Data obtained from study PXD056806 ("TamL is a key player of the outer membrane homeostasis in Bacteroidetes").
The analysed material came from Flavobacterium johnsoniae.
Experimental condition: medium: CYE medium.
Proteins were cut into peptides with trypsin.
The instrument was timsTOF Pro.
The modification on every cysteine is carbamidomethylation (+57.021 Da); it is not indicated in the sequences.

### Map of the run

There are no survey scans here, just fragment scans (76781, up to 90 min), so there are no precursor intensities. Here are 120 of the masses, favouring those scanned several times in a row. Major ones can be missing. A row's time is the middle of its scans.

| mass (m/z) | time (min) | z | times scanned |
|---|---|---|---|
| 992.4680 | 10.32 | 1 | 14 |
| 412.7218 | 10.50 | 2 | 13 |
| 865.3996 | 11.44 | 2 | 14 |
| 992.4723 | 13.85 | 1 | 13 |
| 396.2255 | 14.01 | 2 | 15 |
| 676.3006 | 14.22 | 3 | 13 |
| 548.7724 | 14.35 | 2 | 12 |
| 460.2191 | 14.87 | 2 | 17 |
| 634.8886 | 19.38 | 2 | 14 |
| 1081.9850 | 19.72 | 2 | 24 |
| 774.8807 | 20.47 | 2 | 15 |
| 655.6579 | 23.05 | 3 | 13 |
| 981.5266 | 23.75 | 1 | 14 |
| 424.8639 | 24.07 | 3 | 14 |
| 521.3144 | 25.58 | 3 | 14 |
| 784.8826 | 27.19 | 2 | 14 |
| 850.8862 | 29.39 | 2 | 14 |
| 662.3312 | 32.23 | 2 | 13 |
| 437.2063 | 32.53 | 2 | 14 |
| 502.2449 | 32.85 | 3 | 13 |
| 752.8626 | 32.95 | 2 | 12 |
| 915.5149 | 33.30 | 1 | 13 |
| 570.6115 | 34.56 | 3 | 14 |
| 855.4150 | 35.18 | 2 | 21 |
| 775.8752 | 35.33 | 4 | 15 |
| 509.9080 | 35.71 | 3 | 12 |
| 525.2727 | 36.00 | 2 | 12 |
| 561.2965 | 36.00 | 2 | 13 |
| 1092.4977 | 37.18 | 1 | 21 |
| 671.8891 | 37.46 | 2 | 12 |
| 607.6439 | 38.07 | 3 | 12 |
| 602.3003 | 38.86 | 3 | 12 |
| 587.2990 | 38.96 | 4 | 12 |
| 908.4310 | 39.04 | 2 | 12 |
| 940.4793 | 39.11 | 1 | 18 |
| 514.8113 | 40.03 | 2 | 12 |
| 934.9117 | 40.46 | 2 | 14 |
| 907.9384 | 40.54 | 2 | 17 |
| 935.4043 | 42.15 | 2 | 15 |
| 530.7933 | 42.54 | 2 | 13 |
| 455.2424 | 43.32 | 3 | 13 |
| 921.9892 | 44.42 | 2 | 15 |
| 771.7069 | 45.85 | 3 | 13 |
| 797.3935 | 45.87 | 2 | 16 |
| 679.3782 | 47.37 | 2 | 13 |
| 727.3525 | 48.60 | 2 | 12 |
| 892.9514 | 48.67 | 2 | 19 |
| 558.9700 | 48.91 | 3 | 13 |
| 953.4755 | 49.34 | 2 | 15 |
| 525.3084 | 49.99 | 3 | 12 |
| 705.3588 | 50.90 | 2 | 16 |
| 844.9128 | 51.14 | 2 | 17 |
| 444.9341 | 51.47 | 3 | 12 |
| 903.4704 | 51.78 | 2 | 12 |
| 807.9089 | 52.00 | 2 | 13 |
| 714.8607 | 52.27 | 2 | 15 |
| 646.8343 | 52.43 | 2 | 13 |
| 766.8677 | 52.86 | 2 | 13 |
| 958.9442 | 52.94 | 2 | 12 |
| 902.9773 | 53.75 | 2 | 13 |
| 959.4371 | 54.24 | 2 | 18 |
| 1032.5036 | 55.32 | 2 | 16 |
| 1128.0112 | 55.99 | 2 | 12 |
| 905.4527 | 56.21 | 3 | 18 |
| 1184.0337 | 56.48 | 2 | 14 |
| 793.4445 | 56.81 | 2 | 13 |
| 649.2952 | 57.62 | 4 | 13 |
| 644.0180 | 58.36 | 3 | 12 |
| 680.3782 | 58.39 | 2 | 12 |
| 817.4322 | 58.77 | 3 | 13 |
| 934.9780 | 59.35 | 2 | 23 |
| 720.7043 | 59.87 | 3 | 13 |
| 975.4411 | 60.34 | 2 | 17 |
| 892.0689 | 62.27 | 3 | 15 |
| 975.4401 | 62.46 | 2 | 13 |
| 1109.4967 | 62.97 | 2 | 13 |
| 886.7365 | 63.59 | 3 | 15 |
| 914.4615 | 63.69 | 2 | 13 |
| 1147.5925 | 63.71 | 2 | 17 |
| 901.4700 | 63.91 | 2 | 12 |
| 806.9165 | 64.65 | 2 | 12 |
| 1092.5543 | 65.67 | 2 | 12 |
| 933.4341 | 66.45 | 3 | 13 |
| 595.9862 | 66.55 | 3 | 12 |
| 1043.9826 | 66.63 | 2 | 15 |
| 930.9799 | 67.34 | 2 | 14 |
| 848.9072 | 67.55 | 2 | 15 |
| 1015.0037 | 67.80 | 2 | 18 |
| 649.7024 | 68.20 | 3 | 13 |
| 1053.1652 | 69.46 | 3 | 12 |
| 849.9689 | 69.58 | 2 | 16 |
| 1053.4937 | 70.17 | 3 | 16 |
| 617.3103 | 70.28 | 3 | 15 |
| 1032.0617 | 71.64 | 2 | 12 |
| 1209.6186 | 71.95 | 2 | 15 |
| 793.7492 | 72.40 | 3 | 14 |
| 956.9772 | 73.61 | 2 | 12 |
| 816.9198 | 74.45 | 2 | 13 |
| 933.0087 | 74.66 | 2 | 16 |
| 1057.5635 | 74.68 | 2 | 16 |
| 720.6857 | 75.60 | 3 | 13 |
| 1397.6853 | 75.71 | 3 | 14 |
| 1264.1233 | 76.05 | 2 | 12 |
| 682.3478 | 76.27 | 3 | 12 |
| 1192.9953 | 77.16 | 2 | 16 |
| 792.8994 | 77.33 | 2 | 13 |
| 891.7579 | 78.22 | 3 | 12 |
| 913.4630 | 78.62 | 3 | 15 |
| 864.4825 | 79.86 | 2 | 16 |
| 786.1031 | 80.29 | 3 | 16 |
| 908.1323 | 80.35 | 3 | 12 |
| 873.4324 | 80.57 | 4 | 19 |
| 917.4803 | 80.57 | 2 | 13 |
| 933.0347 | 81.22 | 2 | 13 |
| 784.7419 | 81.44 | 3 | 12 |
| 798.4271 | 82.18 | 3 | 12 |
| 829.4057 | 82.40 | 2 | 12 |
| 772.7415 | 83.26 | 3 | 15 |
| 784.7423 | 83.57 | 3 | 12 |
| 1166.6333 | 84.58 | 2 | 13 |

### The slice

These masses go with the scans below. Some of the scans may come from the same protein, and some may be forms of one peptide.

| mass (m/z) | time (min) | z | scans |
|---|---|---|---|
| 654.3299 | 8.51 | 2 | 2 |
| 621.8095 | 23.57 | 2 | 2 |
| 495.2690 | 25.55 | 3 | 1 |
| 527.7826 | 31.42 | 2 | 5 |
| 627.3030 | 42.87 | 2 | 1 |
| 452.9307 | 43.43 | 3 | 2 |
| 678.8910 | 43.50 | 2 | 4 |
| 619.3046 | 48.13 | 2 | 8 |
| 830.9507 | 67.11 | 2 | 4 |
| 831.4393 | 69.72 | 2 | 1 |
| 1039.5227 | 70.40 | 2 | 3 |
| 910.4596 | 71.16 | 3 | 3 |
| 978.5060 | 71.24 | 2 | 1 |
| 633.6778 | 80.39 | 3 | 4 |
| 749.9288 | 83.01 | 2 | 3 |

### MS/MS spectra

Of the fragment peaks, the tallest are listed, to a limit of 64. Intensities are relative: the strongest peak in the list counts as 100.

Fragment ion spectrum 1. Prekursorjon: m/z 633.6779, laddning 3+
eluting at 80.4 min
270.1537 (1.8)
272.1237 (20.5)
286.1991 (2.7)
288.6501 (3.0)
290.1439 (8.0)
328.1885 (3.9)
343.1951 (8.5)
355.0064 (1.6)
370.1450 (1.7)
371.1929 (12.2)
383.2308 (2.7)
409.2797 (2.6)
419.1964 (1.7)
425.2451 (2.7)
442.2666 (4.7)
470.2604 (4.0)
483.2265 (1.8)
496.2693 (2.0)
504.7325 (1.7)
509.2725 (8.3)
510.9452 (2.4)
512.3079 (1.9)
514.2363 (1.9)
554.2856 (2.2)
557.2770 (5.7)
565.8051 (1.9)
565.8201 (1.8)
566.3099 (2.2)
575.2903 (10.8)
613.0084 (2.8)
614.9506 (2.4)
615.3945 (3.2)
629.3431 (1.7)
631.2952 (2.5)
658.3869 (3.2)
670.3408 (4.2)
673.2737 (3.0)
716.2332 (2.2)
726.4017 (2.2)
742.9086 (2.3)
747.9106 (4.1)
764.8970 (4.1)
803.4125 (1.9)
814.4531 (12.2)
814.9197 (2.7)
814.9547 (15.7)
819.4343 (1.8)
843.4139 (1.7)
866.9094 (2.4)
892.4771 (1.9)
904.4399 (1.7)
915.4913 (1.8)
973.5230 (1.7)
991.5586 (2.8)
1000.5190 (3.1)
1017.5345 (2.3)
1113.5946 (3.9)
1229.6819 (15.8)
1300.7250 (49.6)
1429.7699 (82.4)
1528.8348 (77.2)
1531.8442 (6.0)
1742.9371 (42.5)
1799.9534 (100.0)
Possible identities:
- VGDVVEAVILTLDREDR (almost certain, 99%)
From: 30S ribosomal protein S1 (SAMN05444388_11595, A0A1M6TFV7)
Interpreted peaks:
  272.12 b3
  290.14 y2
  328.19 VVE internal
  343.20 a4
  371.19 b4
  419.20 y3
  442.27 a5
  470.26 b5
  509.27 y8++
  557.28 y4-H2O
  565.81 y9++
  566.31 y9++ iso1
  575.29 y4
  670.34 b7
  803.41 y6
  814.45 y14++
  814.95 y14++ iso1
  904.44 y7
  1000.52 y8-NH3
  1017.53 y8
  1113.59 y9-NH3
  1229.68 y10
  1300.73 y11
  1429.77 y12
  1528.83 y13
  1742.94 y15
  1799.95 y16

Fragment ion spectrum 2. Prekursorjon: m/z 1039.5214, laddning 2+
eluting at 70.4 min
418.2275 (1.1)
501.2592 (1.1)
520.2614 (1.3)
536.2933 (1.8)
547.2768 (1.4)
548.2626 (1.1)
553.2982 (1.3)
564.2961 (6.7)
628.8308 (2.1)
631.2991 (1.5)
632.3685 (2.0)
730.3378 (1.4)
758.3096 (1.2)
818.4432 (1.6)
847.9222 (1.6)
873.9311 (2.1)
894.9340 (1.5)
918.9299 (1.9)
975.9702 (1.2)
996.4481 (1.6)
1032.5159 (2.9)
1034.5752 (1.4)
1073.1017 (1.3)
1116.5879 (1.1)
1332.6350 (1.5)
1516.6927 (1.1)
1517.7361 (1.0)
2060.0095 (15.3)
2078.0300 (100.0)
Possible identities:
- QLNAHPWDALDANLTVGDK (highly likely, 90%)
From: 30S ribosomal protein S1 (SAMN05444388_11595, A0A1M6TFV7)
Interpreted peaks:
  418.23 y4
  501.26 y5-H2O
  536.29 a5
  564.30 b5
  631.30 b11++
  632.37 y6
  918.93 y17++
  1116.59 y11
  1332.64 b12
  2078.03 precursor

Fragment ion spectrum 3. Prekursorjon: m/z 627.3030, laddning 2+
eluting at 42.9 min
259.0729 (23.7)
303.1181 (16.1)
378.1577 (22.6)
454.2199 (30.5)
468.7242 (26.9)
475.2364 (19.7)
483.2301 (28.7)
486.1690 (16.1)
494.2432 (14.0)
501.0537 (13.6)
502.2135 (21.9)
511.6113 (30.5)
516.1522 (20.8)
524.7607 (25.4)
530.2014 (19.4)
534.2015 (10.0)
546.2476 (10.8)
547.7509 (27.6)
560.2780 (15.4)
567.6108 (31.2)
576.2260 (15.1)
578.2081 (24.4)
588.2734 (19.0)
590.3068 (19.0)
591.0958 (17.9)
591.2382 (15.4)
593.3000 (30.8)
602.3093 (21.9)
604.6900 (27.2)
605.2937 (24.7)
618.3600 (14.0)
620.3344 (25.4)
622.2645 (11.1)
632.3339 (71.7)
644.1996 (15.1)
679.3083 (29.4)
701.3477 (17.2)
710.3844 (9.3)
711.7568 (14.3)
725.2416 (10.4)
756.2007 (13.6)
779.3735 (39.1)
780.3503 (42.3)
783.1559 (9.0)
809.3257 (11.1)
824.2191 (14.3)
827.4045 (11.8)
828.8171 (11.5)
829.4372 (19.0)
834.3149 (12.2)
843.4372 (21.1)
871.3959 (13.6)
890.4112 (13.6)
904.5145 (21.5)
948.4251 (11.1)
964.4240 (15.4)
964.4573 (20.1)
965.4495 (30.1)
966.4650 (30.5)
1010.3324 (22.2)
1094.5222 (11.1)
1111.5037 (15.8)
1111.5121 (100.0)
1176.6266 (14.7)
Possible identities:
- AAFGQM[Oxidation]SDAALR (highly likely, 90%)
From: 50S ribosomal protein L27 (SAMN05444388_10977, A0A1M6P2X7)
Interpreted peaks:
  454.22 y8++
  475.24 b5
  547.75 y10-NH3++
  622.26 b6
  632.33 y6
  779.37 y7
  843.44 y8-CH4SO
  890.41 y8-NH3
  964.46 y9
  1111.51 y10

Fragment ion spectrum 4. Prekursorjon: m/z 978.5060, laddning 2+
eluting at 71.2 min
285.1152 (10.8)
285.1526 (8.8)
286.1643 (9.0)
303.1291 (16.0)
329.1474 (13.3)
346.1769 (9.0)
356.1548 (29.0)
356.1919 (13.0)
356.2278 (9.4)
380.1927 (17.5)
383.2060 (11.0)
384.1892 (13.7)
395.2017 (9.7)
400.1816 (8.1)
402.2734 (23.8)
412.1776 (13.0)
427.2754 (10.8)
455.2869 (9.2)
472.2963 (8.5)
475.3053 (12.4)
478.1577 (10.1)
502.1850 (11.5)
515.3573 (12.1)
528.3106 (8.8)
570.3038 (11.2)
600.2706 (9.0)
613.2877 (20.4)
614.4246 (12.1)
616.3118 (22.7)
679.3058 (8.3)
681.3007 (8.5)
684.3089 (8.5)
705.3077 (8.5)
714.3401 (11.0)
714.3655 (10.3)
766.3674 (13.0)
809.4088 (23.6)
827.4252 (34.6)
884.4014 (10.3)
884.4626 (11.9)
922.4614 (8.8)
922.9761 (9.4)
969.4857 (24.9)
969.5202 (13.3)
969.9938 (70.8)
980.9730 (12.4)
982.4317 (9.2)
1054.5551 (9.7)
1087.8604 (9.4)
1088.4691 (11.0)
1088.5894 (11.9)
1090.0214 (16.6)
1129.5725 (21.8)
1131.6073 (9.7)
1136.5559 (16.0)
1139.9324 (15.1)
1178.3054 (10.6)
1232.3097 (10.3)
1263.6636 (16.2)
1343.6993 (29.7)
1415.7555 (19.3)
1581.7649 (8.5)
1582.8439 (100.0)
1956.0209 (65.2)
Possible identities:
- STNAPAATLGDNNDVLAALK (highly likely, 90%)
From: 30S ribosomal protein S1 (SAMN05444388_11595, A0A1M6TFV7)
Interpreted peaks:
  285.12 b3-H2O
  303.13 b3
  329.15 NDV internal
  356.15 b4-H2O
  384.19 TNAP internal
  400.18 LGDN internal
  402.27 y4
  515.36 y5
  613.29 b7
  614.42 y6
  714.34 b8
  809.41 b9-H2O
  827.43 b9
  884.46 b10
  969.49 precursor-H2O++
  969.99 precursor-NH3++
  982.43 b11-NH3
  1054.56 y10-H2O
  1129.57 y11
  1343.70 y13
  1582.84 y16

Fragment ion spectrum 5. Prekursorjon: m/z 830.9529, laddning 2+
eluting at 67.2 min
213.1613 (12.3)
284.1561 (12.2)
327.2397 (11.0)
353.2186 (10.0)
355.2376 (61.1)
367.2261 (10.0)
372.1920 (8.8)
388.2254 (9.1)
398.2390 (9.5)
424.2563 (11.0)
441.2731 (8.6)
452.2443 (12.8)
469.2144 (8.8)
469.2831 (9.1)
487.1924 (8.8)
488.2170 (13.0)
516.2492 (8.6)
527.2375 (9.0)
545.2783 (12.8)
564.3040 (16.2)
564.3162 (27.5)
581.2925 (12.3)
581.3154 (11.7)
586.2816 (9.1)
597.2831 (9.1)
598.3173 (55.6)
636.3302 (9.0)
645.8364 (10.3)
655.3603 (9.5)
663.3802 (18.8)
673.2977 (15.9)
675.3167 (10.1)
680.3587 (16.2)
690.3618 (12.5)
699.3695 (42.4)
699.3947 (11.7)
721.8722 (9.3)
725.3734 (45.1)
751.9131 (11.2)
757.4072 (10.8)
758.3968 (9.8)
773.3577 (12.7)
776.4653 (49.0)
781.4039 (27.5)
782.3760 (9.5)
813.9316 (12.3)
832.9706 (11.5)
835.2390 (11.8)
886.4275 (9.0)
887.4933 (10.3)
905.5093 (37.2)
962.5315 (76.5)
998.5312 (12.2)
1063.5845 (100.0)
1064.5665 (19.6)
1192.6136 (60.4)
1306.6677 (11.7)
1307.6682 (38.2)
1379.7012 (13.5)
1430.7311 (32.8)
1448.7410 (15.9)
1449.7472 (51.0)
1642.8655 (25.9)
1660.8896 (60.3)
Possible identities:
- VIAANETGEIVNGFVK (almost certain, 99%)
From: 30S ribosomal protein S1 (SAMN05444388_11595, A0A1M6TFV7)
Interpreted peaks:
  213.16 b2
  327.24 a4
  355.24 b4
  452.24 b5-NH3
  469.28 b5
  564.32 y5
  581.29 b6-NH3
  598.32 b6
  663.38 y6
  680.36 y13-H2O++
  699.37 b7
  776.47 y7
  781.40 y15++
  887.49 y8-H2O
  905.51 y8
  962.53 y9
  998.53 b10
  1063.58 y10
  1192.61 y11
  1306.67 y12
  1430.73 y14-H2O
  1448.74 y14
  1660.89 precursor

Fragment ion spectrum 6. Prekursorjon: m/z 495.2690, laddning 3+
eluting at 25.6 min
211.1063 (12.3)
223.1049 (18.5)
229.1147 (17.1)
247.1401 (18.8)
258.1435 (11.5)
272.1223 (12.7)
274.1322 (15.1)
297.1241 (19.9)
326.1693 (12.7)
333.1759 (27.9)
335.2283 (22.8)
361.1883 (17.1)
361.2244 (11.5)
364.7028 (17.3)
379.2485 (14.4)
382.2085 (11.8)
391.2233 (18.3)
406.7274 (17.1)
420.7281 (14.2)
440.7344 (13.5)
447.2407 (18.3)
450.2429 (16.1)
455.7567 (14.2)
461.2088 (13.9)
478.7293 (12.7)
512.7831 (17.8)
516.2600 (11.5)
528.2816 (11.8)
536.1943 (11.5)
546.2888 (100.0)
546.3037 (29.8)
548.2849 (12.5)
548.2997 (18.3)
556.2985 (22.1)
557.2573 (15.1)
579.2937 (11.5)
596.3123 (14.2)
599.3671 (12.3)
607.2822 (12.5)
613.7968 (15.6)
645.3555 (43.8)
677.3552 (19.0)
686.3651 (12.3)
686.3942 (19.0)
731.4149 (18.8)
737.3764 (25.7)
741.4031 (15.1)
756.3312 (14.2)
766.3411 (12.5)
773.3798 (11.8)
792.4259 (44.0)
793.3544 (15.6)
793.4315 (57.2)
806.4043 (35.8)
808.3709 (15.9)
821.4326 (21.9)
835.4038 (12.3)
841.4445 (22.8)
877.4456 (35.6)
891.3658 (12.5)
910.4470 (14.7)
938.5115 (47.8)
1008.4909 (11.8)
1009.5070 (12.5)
Possible identities:
- IKHPSEFVNVGEK (almost certain, 99%)
From: 30S ribosomal protein S1 (SAMN05444388_11595, A0A1M6TFV7)
Interpreted peaks:
  258.14 y2-H2O
  333.18 y3
  361.19 FVN internal
  379.25 b3
  450.24 KHPS internal
  528.28 y5-H2O
  546.29 y5
  546.30 b5-NH3
  596.31 b11-NH3++
  645.36 y6
  677.36 y12-NH3++
  792.43 y7
  821.43 b7-H2O
  938.51 b8
  1008.49 y9

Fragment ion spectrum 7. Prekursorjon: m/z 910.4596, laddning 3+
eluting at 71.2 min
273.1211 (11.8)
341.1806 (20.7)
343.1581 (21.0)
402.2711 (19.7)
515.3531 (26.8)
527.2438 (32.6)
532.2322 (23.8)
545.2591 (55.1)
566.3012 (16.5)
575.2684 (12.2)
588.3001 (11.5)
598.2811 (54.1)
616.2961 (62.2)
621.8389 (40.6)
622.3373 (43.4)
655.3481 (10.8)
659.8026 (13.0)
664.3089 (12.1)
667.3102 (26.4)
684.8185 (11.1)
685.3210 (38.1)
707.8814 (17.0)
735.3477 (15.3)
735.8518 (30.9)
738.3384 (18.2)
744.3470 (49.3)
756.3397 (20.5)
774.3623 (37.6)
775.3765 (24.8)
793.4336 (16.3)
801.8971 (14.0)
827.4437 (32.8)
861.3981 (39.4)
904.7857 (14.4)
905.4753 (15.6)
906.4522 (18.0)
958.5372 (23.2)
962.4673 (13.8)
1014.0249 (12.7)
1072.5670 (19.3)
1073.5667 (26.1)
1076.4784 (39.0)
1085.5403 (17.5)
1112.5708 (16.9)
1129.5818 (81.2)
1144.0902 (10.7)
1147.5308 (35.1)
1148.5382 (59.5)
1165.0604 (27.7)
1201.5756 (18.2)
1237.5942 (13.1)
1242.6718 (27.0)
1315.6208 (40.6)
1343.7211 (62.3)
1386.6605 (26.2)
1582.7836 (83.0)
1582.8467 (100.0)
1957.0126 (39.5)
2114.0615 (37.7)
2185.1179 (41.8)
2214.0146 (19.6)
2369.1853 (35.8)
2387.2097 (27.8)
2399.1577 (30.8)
Compared with scan 4, this peptide measures about 773.36 Da heavier. The peaks in common include that scan's y4, y5, y11, y13 and y16. Shifted by that mass: scan 4's b3 to 1076.48 (b12 here), b7 to 1386.66 (b16 here).
Possible identities:
- AAAETTASASTNAPAATLGDNNDVLAALK (almost certain, 99%)
From: 30S ribosomal protein S1 (SAMN05444388_11595, A0A1M6TFV7)
Interpreted peaks:
  341.18 PAAT internal
  343.16 b4
  402.27 y4
  515.35 y5
  527.24 b6-H2O
  545.26 b6
  588.30 a7
  598.28 b7-H2O
  616.30 b7
  621.84 y12++
  622.34 y12++ iso1
  685.32 b8-H2O
  707.88 y14++
  774.36 b9
  827.44 y17++
  861.40 b10
  904.79 precursor-NH3+++
  1014.02 y21++
  1072.57 y10
  1076.48 b12
  1112.57 y11-NH3
  1129.58 y11
  1147.53 b13
  1242.67 y12
  1315.62 b15
  1343.72 y13
  1386.66 b16
  1582.78 b18-H2O
  1582.85 y16
  2114.06 y22
  2185.12 y23
  2369.19 y25-H2O
  2387.21 y25
  2399.16 b26

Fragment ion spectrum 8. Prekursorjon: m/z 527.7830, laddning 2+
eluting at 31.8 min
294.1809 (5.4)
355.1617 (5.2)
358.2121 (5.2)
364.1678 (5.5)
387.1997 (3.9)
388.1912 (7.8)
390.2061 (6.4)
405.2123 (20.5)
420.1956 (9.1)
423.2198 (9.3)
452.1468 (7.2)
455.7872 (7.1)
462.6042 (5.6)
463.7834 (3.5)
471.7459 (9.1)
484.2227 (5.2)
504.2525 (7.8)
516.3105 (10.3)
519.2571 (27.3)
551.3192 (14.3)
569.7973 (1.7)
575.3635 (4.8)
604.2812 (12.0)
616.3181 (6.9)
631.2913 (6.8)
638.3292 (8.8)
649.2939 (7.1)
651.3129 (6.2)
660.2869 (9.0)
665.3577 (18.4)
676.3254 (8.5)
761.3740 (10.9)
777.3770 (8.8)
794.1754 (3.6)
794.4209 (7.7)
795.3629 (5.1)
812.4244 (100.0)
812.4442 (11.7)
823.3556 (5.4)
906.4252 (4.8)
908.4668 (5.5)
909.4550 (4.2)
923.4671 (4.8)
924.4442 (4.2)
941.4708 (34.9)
Possible identities:
- IEFNKEFK (almost certain, 99%)
From: 30S ribosomal protein S1 (SAMN05444388_11595, A0A1M6TFV7)
Interpreted peaks:
  294.18 y2
  390.21 b3
  405.21 y3-H2O
  423.22 y3
  504.25 b4
  519.26 EFNK internal
  551.32 y4
  665.36 y5
  761.37 b6
  794.42 y6-H2O
  812.42 y6
  908.47 b7
  923.47 y7-H2O
  924.44 y7-NH3
  941.47 y7

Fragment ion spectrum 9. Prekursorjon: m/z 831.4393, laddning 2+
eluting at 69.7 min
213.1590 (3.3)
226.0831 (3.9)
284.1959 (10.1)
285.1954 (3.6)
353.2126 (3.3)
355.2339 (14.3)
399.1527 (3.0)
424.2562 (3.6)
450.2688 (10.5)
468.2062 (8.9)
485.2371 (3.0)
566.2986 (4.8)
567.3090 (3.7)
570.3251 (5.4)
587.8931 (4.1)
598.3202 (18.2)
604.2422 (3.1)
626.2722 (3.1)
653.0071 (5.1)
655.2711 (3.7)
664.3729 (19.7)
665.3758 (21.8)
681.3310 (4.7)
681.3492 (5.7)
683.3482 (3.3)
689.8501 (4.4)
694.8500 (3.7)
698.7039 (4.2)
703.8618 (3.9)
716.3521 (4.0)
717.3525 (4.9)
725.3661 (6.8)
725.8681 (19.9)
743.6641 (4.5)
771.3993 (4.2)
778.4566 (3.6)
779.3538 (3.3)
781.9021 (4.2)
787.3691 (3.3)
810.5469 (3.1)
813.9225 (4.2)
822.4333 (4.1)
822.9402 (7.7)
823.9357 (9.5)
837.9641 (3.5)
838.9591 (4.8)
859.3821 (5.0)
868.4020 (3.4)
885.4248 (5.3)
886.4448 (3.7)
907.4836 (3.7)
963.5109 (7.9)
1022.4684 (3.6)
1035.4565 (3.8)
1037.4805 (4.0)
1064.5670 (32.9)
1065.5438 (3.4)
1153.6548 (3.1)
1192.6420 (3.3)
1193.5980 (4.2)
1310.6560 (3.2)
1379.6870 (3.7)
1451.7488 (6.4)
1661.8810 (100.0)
Relative to scan 5, the neutral mass is about 0.97 Da heavier. Shared peaks include scan 5's b2, b4 and b6. Shifted by that mass, divided by the ion's charge: that scan's y9 to 963.51, y10 to 1064.57, y11 to 1193.60, y15++ to 781.90.
Possible identities:
- VIAANETGEIVN[Deamidated]GFVK (highly likely, 95%)
From: 30S ribosomal protein S1 (SAMN05444388_11595, A0A1M6TFV7)
Interpreted peaks:
  213.16 b2
  284.20 b3
  355.23 b4
  450.27 y4
  570.33 a6
  598.32 b6
  664.37 y6
  681.33 y13-NH3++
  681.35 b7-H2O
  689.85 y13++
  716.35 y14-H2O++
  725.37 y14++
  781.90 y15++
  822.43 precursor-H2O++
  822.94 precursor-NH3++
  868.40 b9-NH3
  885.42 b9
  963.51 y9
  1064.57 y10
  1193.60 y11

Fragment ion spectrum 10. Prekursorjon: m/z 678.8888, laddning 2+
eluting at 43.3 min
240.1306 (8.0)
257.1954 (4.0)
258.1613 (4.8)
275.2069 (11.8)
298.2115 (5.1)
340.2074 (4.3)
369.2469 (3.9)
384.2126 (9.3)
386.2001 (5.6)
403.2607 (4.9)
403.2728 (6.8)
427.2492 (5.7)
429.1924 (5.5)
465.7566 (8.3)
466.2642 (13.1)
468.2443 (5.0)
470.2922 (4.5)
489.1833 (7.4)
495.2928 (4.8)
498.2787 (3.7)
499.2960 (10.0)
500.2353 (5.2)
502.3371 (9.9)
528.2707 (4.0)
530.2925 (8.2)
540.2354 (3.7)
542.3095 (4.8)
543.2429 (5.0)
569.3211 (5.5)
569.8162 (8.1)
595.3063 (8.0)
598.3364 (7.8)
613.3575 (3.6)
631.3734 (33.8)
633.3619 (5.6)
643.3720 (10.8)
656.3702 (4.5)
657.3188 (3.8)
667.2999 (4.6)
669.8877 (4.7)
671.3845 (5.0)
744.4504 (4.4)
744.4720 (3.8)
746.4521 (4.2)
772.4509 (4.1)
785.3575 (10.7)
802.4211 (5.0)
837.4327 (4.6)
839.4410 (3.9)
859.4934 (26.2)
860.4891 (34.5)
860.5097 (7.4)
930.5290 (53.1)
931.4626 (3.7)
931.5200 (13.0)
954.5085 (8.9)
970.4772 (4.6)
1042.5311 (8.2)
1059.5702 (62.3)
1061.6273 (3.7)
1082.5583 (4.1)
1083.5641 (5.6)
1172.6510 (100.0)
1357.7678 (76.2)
Possible identities:
- ALIEADIEVQKK (almost certain, 99%)
From: 30S ribosomal protein S1 (SAMN05444388_11595, A0A1M6TFV7)
Interpreted peaks:
  257.20 y2-H2O
  275.21 y2
  298.21 b3
  403.26 y3
  427.25 b4
  502.34 y4
  530.29 y9++
  595.31 b6-H2O
  613.36 y5-H2O
  631.37 y5
  643.37 y11++
  669.89 precursor-H2O++
  744.47 y6
  837.43 b8-H2O
  859.49 y7
  930.53 y8
  954.51 b9
  1042.53 y9-NH3
  1059.57 y9
  1082.56 b10
  1172.65 y10

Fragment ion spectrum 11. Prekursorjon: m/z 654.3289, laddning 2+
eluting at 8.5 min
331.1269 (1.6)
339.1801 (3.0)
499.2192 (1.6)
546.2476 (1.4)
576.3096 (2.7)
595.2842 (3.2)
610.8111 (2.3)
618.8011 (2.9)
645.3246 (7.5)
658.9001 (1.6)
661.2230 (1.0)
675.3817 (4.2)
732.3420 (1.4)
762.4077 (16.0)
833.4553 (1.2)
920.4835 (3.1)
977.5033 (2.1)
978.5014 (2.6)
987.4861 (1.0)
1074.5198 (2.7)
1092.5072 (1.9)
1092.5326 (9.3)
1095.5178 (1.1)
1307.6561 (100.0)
Possible identities:
- EVFNELDINSK (less likely, 35%)
From: DNA 3'-5' helicase (BKM63_16925, A0A1J7CLP5), if the peptide is right
Interpreted peaks:
  576.31 y5
  645.32 precursor-H2O++
  732.34 b6
  1074.52 b9
  1307.66 precursor

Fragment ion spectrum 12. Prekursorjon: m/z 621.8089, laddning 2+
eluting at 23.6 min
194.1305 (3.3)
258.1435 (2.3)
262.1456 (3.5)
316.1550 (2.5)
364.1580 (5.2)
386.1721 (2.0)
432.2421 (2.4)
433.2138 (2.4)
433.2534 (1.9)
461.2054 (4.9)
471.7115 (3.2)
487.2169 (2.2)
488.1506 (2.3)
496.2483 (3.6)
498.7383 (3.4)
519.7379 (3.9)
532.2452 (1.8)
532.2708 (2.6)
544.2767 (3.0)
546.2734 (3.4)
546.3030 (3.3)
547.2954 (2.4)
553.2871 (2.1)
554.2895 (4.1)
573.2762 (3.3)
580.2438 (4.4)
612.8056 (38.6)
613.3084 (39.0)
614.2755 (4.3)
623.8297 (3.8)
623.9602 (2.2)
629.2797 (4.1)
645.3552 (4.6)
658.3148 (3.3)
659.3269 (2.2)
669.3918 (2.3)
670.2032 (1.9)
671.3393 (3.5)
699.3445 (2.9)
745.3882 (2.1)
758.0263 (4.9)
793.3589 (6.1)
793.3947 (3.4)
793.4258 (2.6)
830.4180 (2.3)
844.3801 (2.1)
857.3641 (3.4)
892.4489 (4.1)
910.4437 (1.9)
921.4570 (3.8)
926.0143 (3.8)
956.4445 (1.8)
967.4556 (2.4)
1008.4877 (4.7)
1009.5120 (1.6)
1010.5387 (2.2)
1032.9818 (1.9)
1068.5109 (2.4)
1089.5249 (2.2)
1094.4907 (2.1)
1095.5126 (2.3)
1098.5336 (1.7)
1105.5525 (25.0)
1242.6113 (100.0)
Possible identities:
- HPSEFVNVGEK (almost certain, 99%)
From: 30S ribosomal protein S1 (SAMN05444388_11595, A0A1M6TFV7)
Interpreted peaks:
  258.14 y2-H2O
  316.16 y3-NH3
  432.24 y4
  496.25 y9-NH3++
  544.28 y10-H2O++
  553.29 y10++
  580.24 b5-H2O
  612.81 precursor-H2O++
  613.31 precursor-H2O++ iso1
  645.36 y6
  793.36 b7-H2O
  892.45 b8-H2O
  910.44 b8
  921.46 y8
  967.46 b9
  1008.49 y9
  1105.55 y10
  1242.61 precursor

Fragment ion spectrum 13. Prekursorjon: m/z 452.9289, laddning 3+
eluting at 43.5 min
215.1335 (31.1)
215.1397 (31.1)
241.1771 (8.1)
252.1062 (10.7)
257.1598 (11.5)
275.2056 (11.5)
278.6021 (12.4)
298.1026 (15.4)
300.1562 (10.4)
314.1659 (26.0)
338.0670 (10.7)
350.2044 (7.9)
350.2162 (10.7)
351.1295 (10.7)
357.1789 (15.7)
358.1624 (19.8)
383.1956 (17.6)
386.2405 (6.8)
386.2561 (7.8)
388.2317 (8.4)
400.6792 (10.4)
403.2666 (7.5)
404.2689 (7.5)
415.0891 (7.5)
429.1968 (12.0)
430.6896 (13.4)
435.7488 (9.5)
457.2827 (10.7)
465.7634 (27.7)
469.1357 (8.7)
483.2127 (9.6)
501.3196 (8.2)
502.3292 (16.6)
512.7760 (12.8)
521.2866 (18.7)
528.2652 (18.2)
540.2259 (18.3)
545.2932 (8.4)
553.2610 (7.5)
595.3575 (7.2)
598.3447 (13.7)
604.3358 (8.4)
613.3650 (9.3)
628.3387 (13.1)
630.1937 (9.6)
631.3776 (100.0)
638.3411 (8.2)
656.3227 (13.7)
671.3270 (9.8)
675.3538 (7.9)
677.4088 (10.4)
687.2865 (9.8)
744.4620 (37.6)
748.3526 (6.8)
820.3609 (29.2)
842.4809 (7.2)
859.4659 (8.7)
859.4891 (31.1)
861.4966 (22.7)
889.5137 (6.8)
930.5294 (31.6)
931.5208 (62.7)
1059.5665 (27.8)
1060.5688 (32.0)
The same neutral mass as scan 10, in a different charge state and at about the same time. Recurring here: that scan's y2, y3, y4, y5, y6, y7, y8 and y9.
Possible identities:
- ALIEADIEVQKK (almost certain, 99%)
From: 30S ribosomal protein S1 (SAMN05444388_11595, A0A1M6TFV7)
Interpreted peaks:
  275.21 y2
  300.16 ADI internal
  357.18 EVQ internal
  358.16 DIE internal
  386.24 y3-NH3
  403.27 y3
  429.20 IEAD internal
  465.76 y8++
  502.33 y4
  521.29 y9-H2O++
  613.37 y5-H2O
  631.38 y5
  744.46 y6
  859.49 y7
  930.53 y8
  1059.57 y9
  1060.57 y9 iso1

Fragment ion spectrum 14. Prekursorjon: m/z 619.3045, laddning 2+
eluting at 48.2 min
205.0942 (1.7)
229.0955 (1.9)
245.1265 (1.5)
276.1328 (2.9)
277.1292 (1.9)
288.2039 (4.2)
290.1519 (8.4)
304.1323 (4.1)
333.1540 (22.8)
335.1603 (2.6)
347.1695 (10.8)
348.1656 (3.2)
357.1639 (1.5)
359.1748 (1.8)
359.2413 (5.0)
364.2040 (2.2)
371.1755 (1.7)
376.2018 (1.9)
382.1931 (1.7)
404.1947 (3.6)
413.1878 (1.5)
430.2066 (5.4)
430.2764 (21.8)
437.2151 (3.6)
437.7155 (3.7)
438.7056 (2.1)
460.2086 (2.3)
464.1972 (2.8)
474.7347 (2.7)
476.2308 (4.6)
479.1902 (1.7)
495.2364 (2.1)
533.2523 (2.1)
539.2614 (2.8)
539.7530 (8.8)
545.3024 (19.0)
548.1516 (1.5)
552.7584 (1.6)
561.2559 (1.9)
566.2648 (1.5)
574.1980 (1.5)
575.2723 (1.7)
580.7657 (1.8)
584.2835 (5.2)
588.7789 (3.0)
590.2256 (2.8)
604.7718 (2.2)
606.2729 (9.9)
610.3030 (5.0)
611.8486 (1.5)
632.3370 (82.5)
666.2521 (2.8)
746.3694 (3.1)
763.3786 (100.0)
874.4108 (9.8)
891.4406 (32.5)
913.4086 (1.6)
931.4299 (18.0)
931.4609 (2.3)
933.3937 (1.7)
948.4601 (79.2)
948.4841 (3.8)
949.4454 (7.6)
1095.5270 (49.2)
Compared with scan 3, this peptide measures about 16.00 Da lighter. Shared peaks include scan 3's y6. Shifted by that mass: that scan's b6 to 606.27, y7 to 763.38, y9 to 948.46, y10 to 1095.53.
Possible identities:
- AAFGQMSDAALR (almost certain, 99%)
From: 50S ribosomal protein L27 (SAMN05444388_10977, A0A1M6P2X7)
Interpreted peaks:
  276.13 AFG internal
  288.20 y2
  290.15 b3
  333.15 FGQ internal
  347.17 b4
  359.24 y3
  382.19 y7++
  404.19 AFGQ internal
  430.28 y4
  437.22 y8-H2O++
  437.72 y8-H2O++ iso1
  464.20 FGQM internal
  474.73 y9++
  539.26 y10-H2O++
  539.75 y10-NH3++
  545.30 y5
  575.27 y11-NH3++
  606.27 b6
  610.30 precursor-H2O++
  632.34 y6
  763.38 y7
  874.41 y8-NH3
  891.44 y8
  931.43 y9-NH3
  948.46 y9
  1095.53 y10

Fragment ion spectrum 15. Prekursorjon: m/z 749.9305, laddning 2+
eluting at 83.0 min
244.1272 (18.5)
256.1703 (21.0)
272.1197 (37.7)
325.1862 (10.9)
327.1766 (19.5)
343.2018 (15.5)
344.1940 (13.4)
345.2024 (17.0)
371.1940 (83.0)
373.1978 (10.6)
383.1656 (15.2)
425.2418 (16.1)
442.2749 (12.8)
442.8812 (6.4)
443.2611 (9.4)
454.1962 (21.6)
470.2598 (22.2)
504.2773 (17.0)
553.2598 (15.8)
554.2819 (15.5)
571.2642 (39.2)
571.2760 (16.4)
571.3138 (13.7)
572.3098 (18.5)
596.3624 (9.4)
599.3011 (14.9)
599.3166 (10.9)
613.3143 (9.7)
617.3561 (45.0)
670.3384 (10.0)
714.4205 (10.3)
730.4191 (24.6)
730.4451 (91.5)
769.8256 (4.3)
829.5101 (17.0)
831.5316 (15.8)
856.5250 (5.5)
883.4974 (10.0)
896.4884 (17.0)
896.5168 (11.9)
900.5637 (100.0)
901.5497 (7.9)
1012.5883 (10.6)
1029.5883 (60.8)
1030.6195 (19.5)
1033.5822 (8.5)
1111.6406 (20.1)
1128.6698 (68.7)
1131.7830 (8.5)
Relative to scan 1, this peptide measures about 400.17 Da lighter. The peaks in common include that scan's b3, b4, b5 and b7. Moved by the same mass: scan 1's y7 to 504.28 (y4 here), y8 to 617.36 (y5 here), y10 to 829.51 (y7 here), y12 to 1029.59 (y9 here), y13 to 1128.67 (y10 here).
Possible identities:
- VGDVVEAVILTLDR (almost certain, 99%)
From: 30S ribosomal protein S1 (SAMN05444388_11595, A0A1M6TFV7)
Interpreted peaks:
  244.13 a3
  272.12 b3
  371.19 b4
  470.26 b5
  504.28 y4
  599.30 b6
  617.36 y5
  670.34 b7
  730.45 y6
  829.51 y7
  1029.59 y9
  1111.64 y10-NH3
  1128.67 y10

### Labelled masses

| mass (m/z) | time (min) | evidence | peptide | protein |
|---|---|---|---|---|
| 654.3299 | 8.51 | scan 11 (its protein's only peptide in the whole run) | EVFNELDINSK (only a guess) | DNA 3'-5' helicase (A0A1J7CLP5), if the peptide is right (rests on one peptide) |
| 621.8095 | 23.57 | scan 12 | HPSEFVNVGEK | 30S ribosomal protein S1 (A0A1M6TFV7) |
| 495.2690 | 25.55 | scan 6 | IKHPSEFVNVGEK | 30S ribosomal protein S1 (A0A1M6TFV7) |
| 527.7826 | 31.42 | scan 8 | IEFNKEFK | 30S ribosomal protein S1 (A0A1M6TFV7) |
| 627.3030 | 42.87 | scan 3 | AAFGQM[Oxidation]SDAALR | 50S ribosomal protein L27 (A0A1M6P2X7) |
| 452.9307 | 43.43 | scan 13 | ALIEADIEVQKK | 30S ribosomal protein S1 (A0A1M6TFV7) |
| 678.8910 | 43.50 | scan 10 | ALIEADIEVQKK | 30S ribosomal protein S1 (A0A1M6TFV7) |
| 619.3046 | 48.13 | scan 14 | AAFGQMSDAALR | 50S ribosomal protein L27 (A0A1M6P2X7) |
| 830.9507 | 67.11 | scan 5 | VIAANETGEIVNGFVK | 30S ribosomal protein S1 (A0A1M6TFV7) |
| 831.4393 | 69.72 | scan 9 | VIAANETGEIVN[Deamidated]GFVK | 30S ribosomal protein S1 (A0A1M6TFV7) |
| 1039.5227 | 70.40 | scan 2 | QLNAHPWDALDANLTVGDK | 30S ribosomal protein S1 (A0A1M6TFV7) |
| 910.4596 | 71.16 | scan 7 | AAAETTASASTNAPAATLGDNNDVLAALK | 30S ribosomal protein S1 (A0A1M6TFV7) |
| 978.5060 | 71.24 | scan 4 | STNAPAATLGDNNDVLAALK | 30S ribosomal protein S1 (A0A1M6TFV7) |
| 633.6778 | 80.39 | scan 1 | VGDVVEAVILTLDREDR | 30S ribosomal protein S1 (A0A1M6TFV7) |
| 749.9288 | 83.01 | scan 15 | VGDVVEAVILTLDR | 30S ribosomal protein S1 (A0A1M6TFV7) |

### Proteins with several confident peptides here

- Scans 1, 2, 4, 5, 6, 7, 8, 9, 10, 12, 13 and 15: 10 peptides of 30S ribosomal protein S1 (SAMN05444388_11595, A0A1M6TFV7). These scans cover residues 123-138, 197-208, 286-304, 349-365, 427-439, 527-534 and 554-582 of its 591 residues.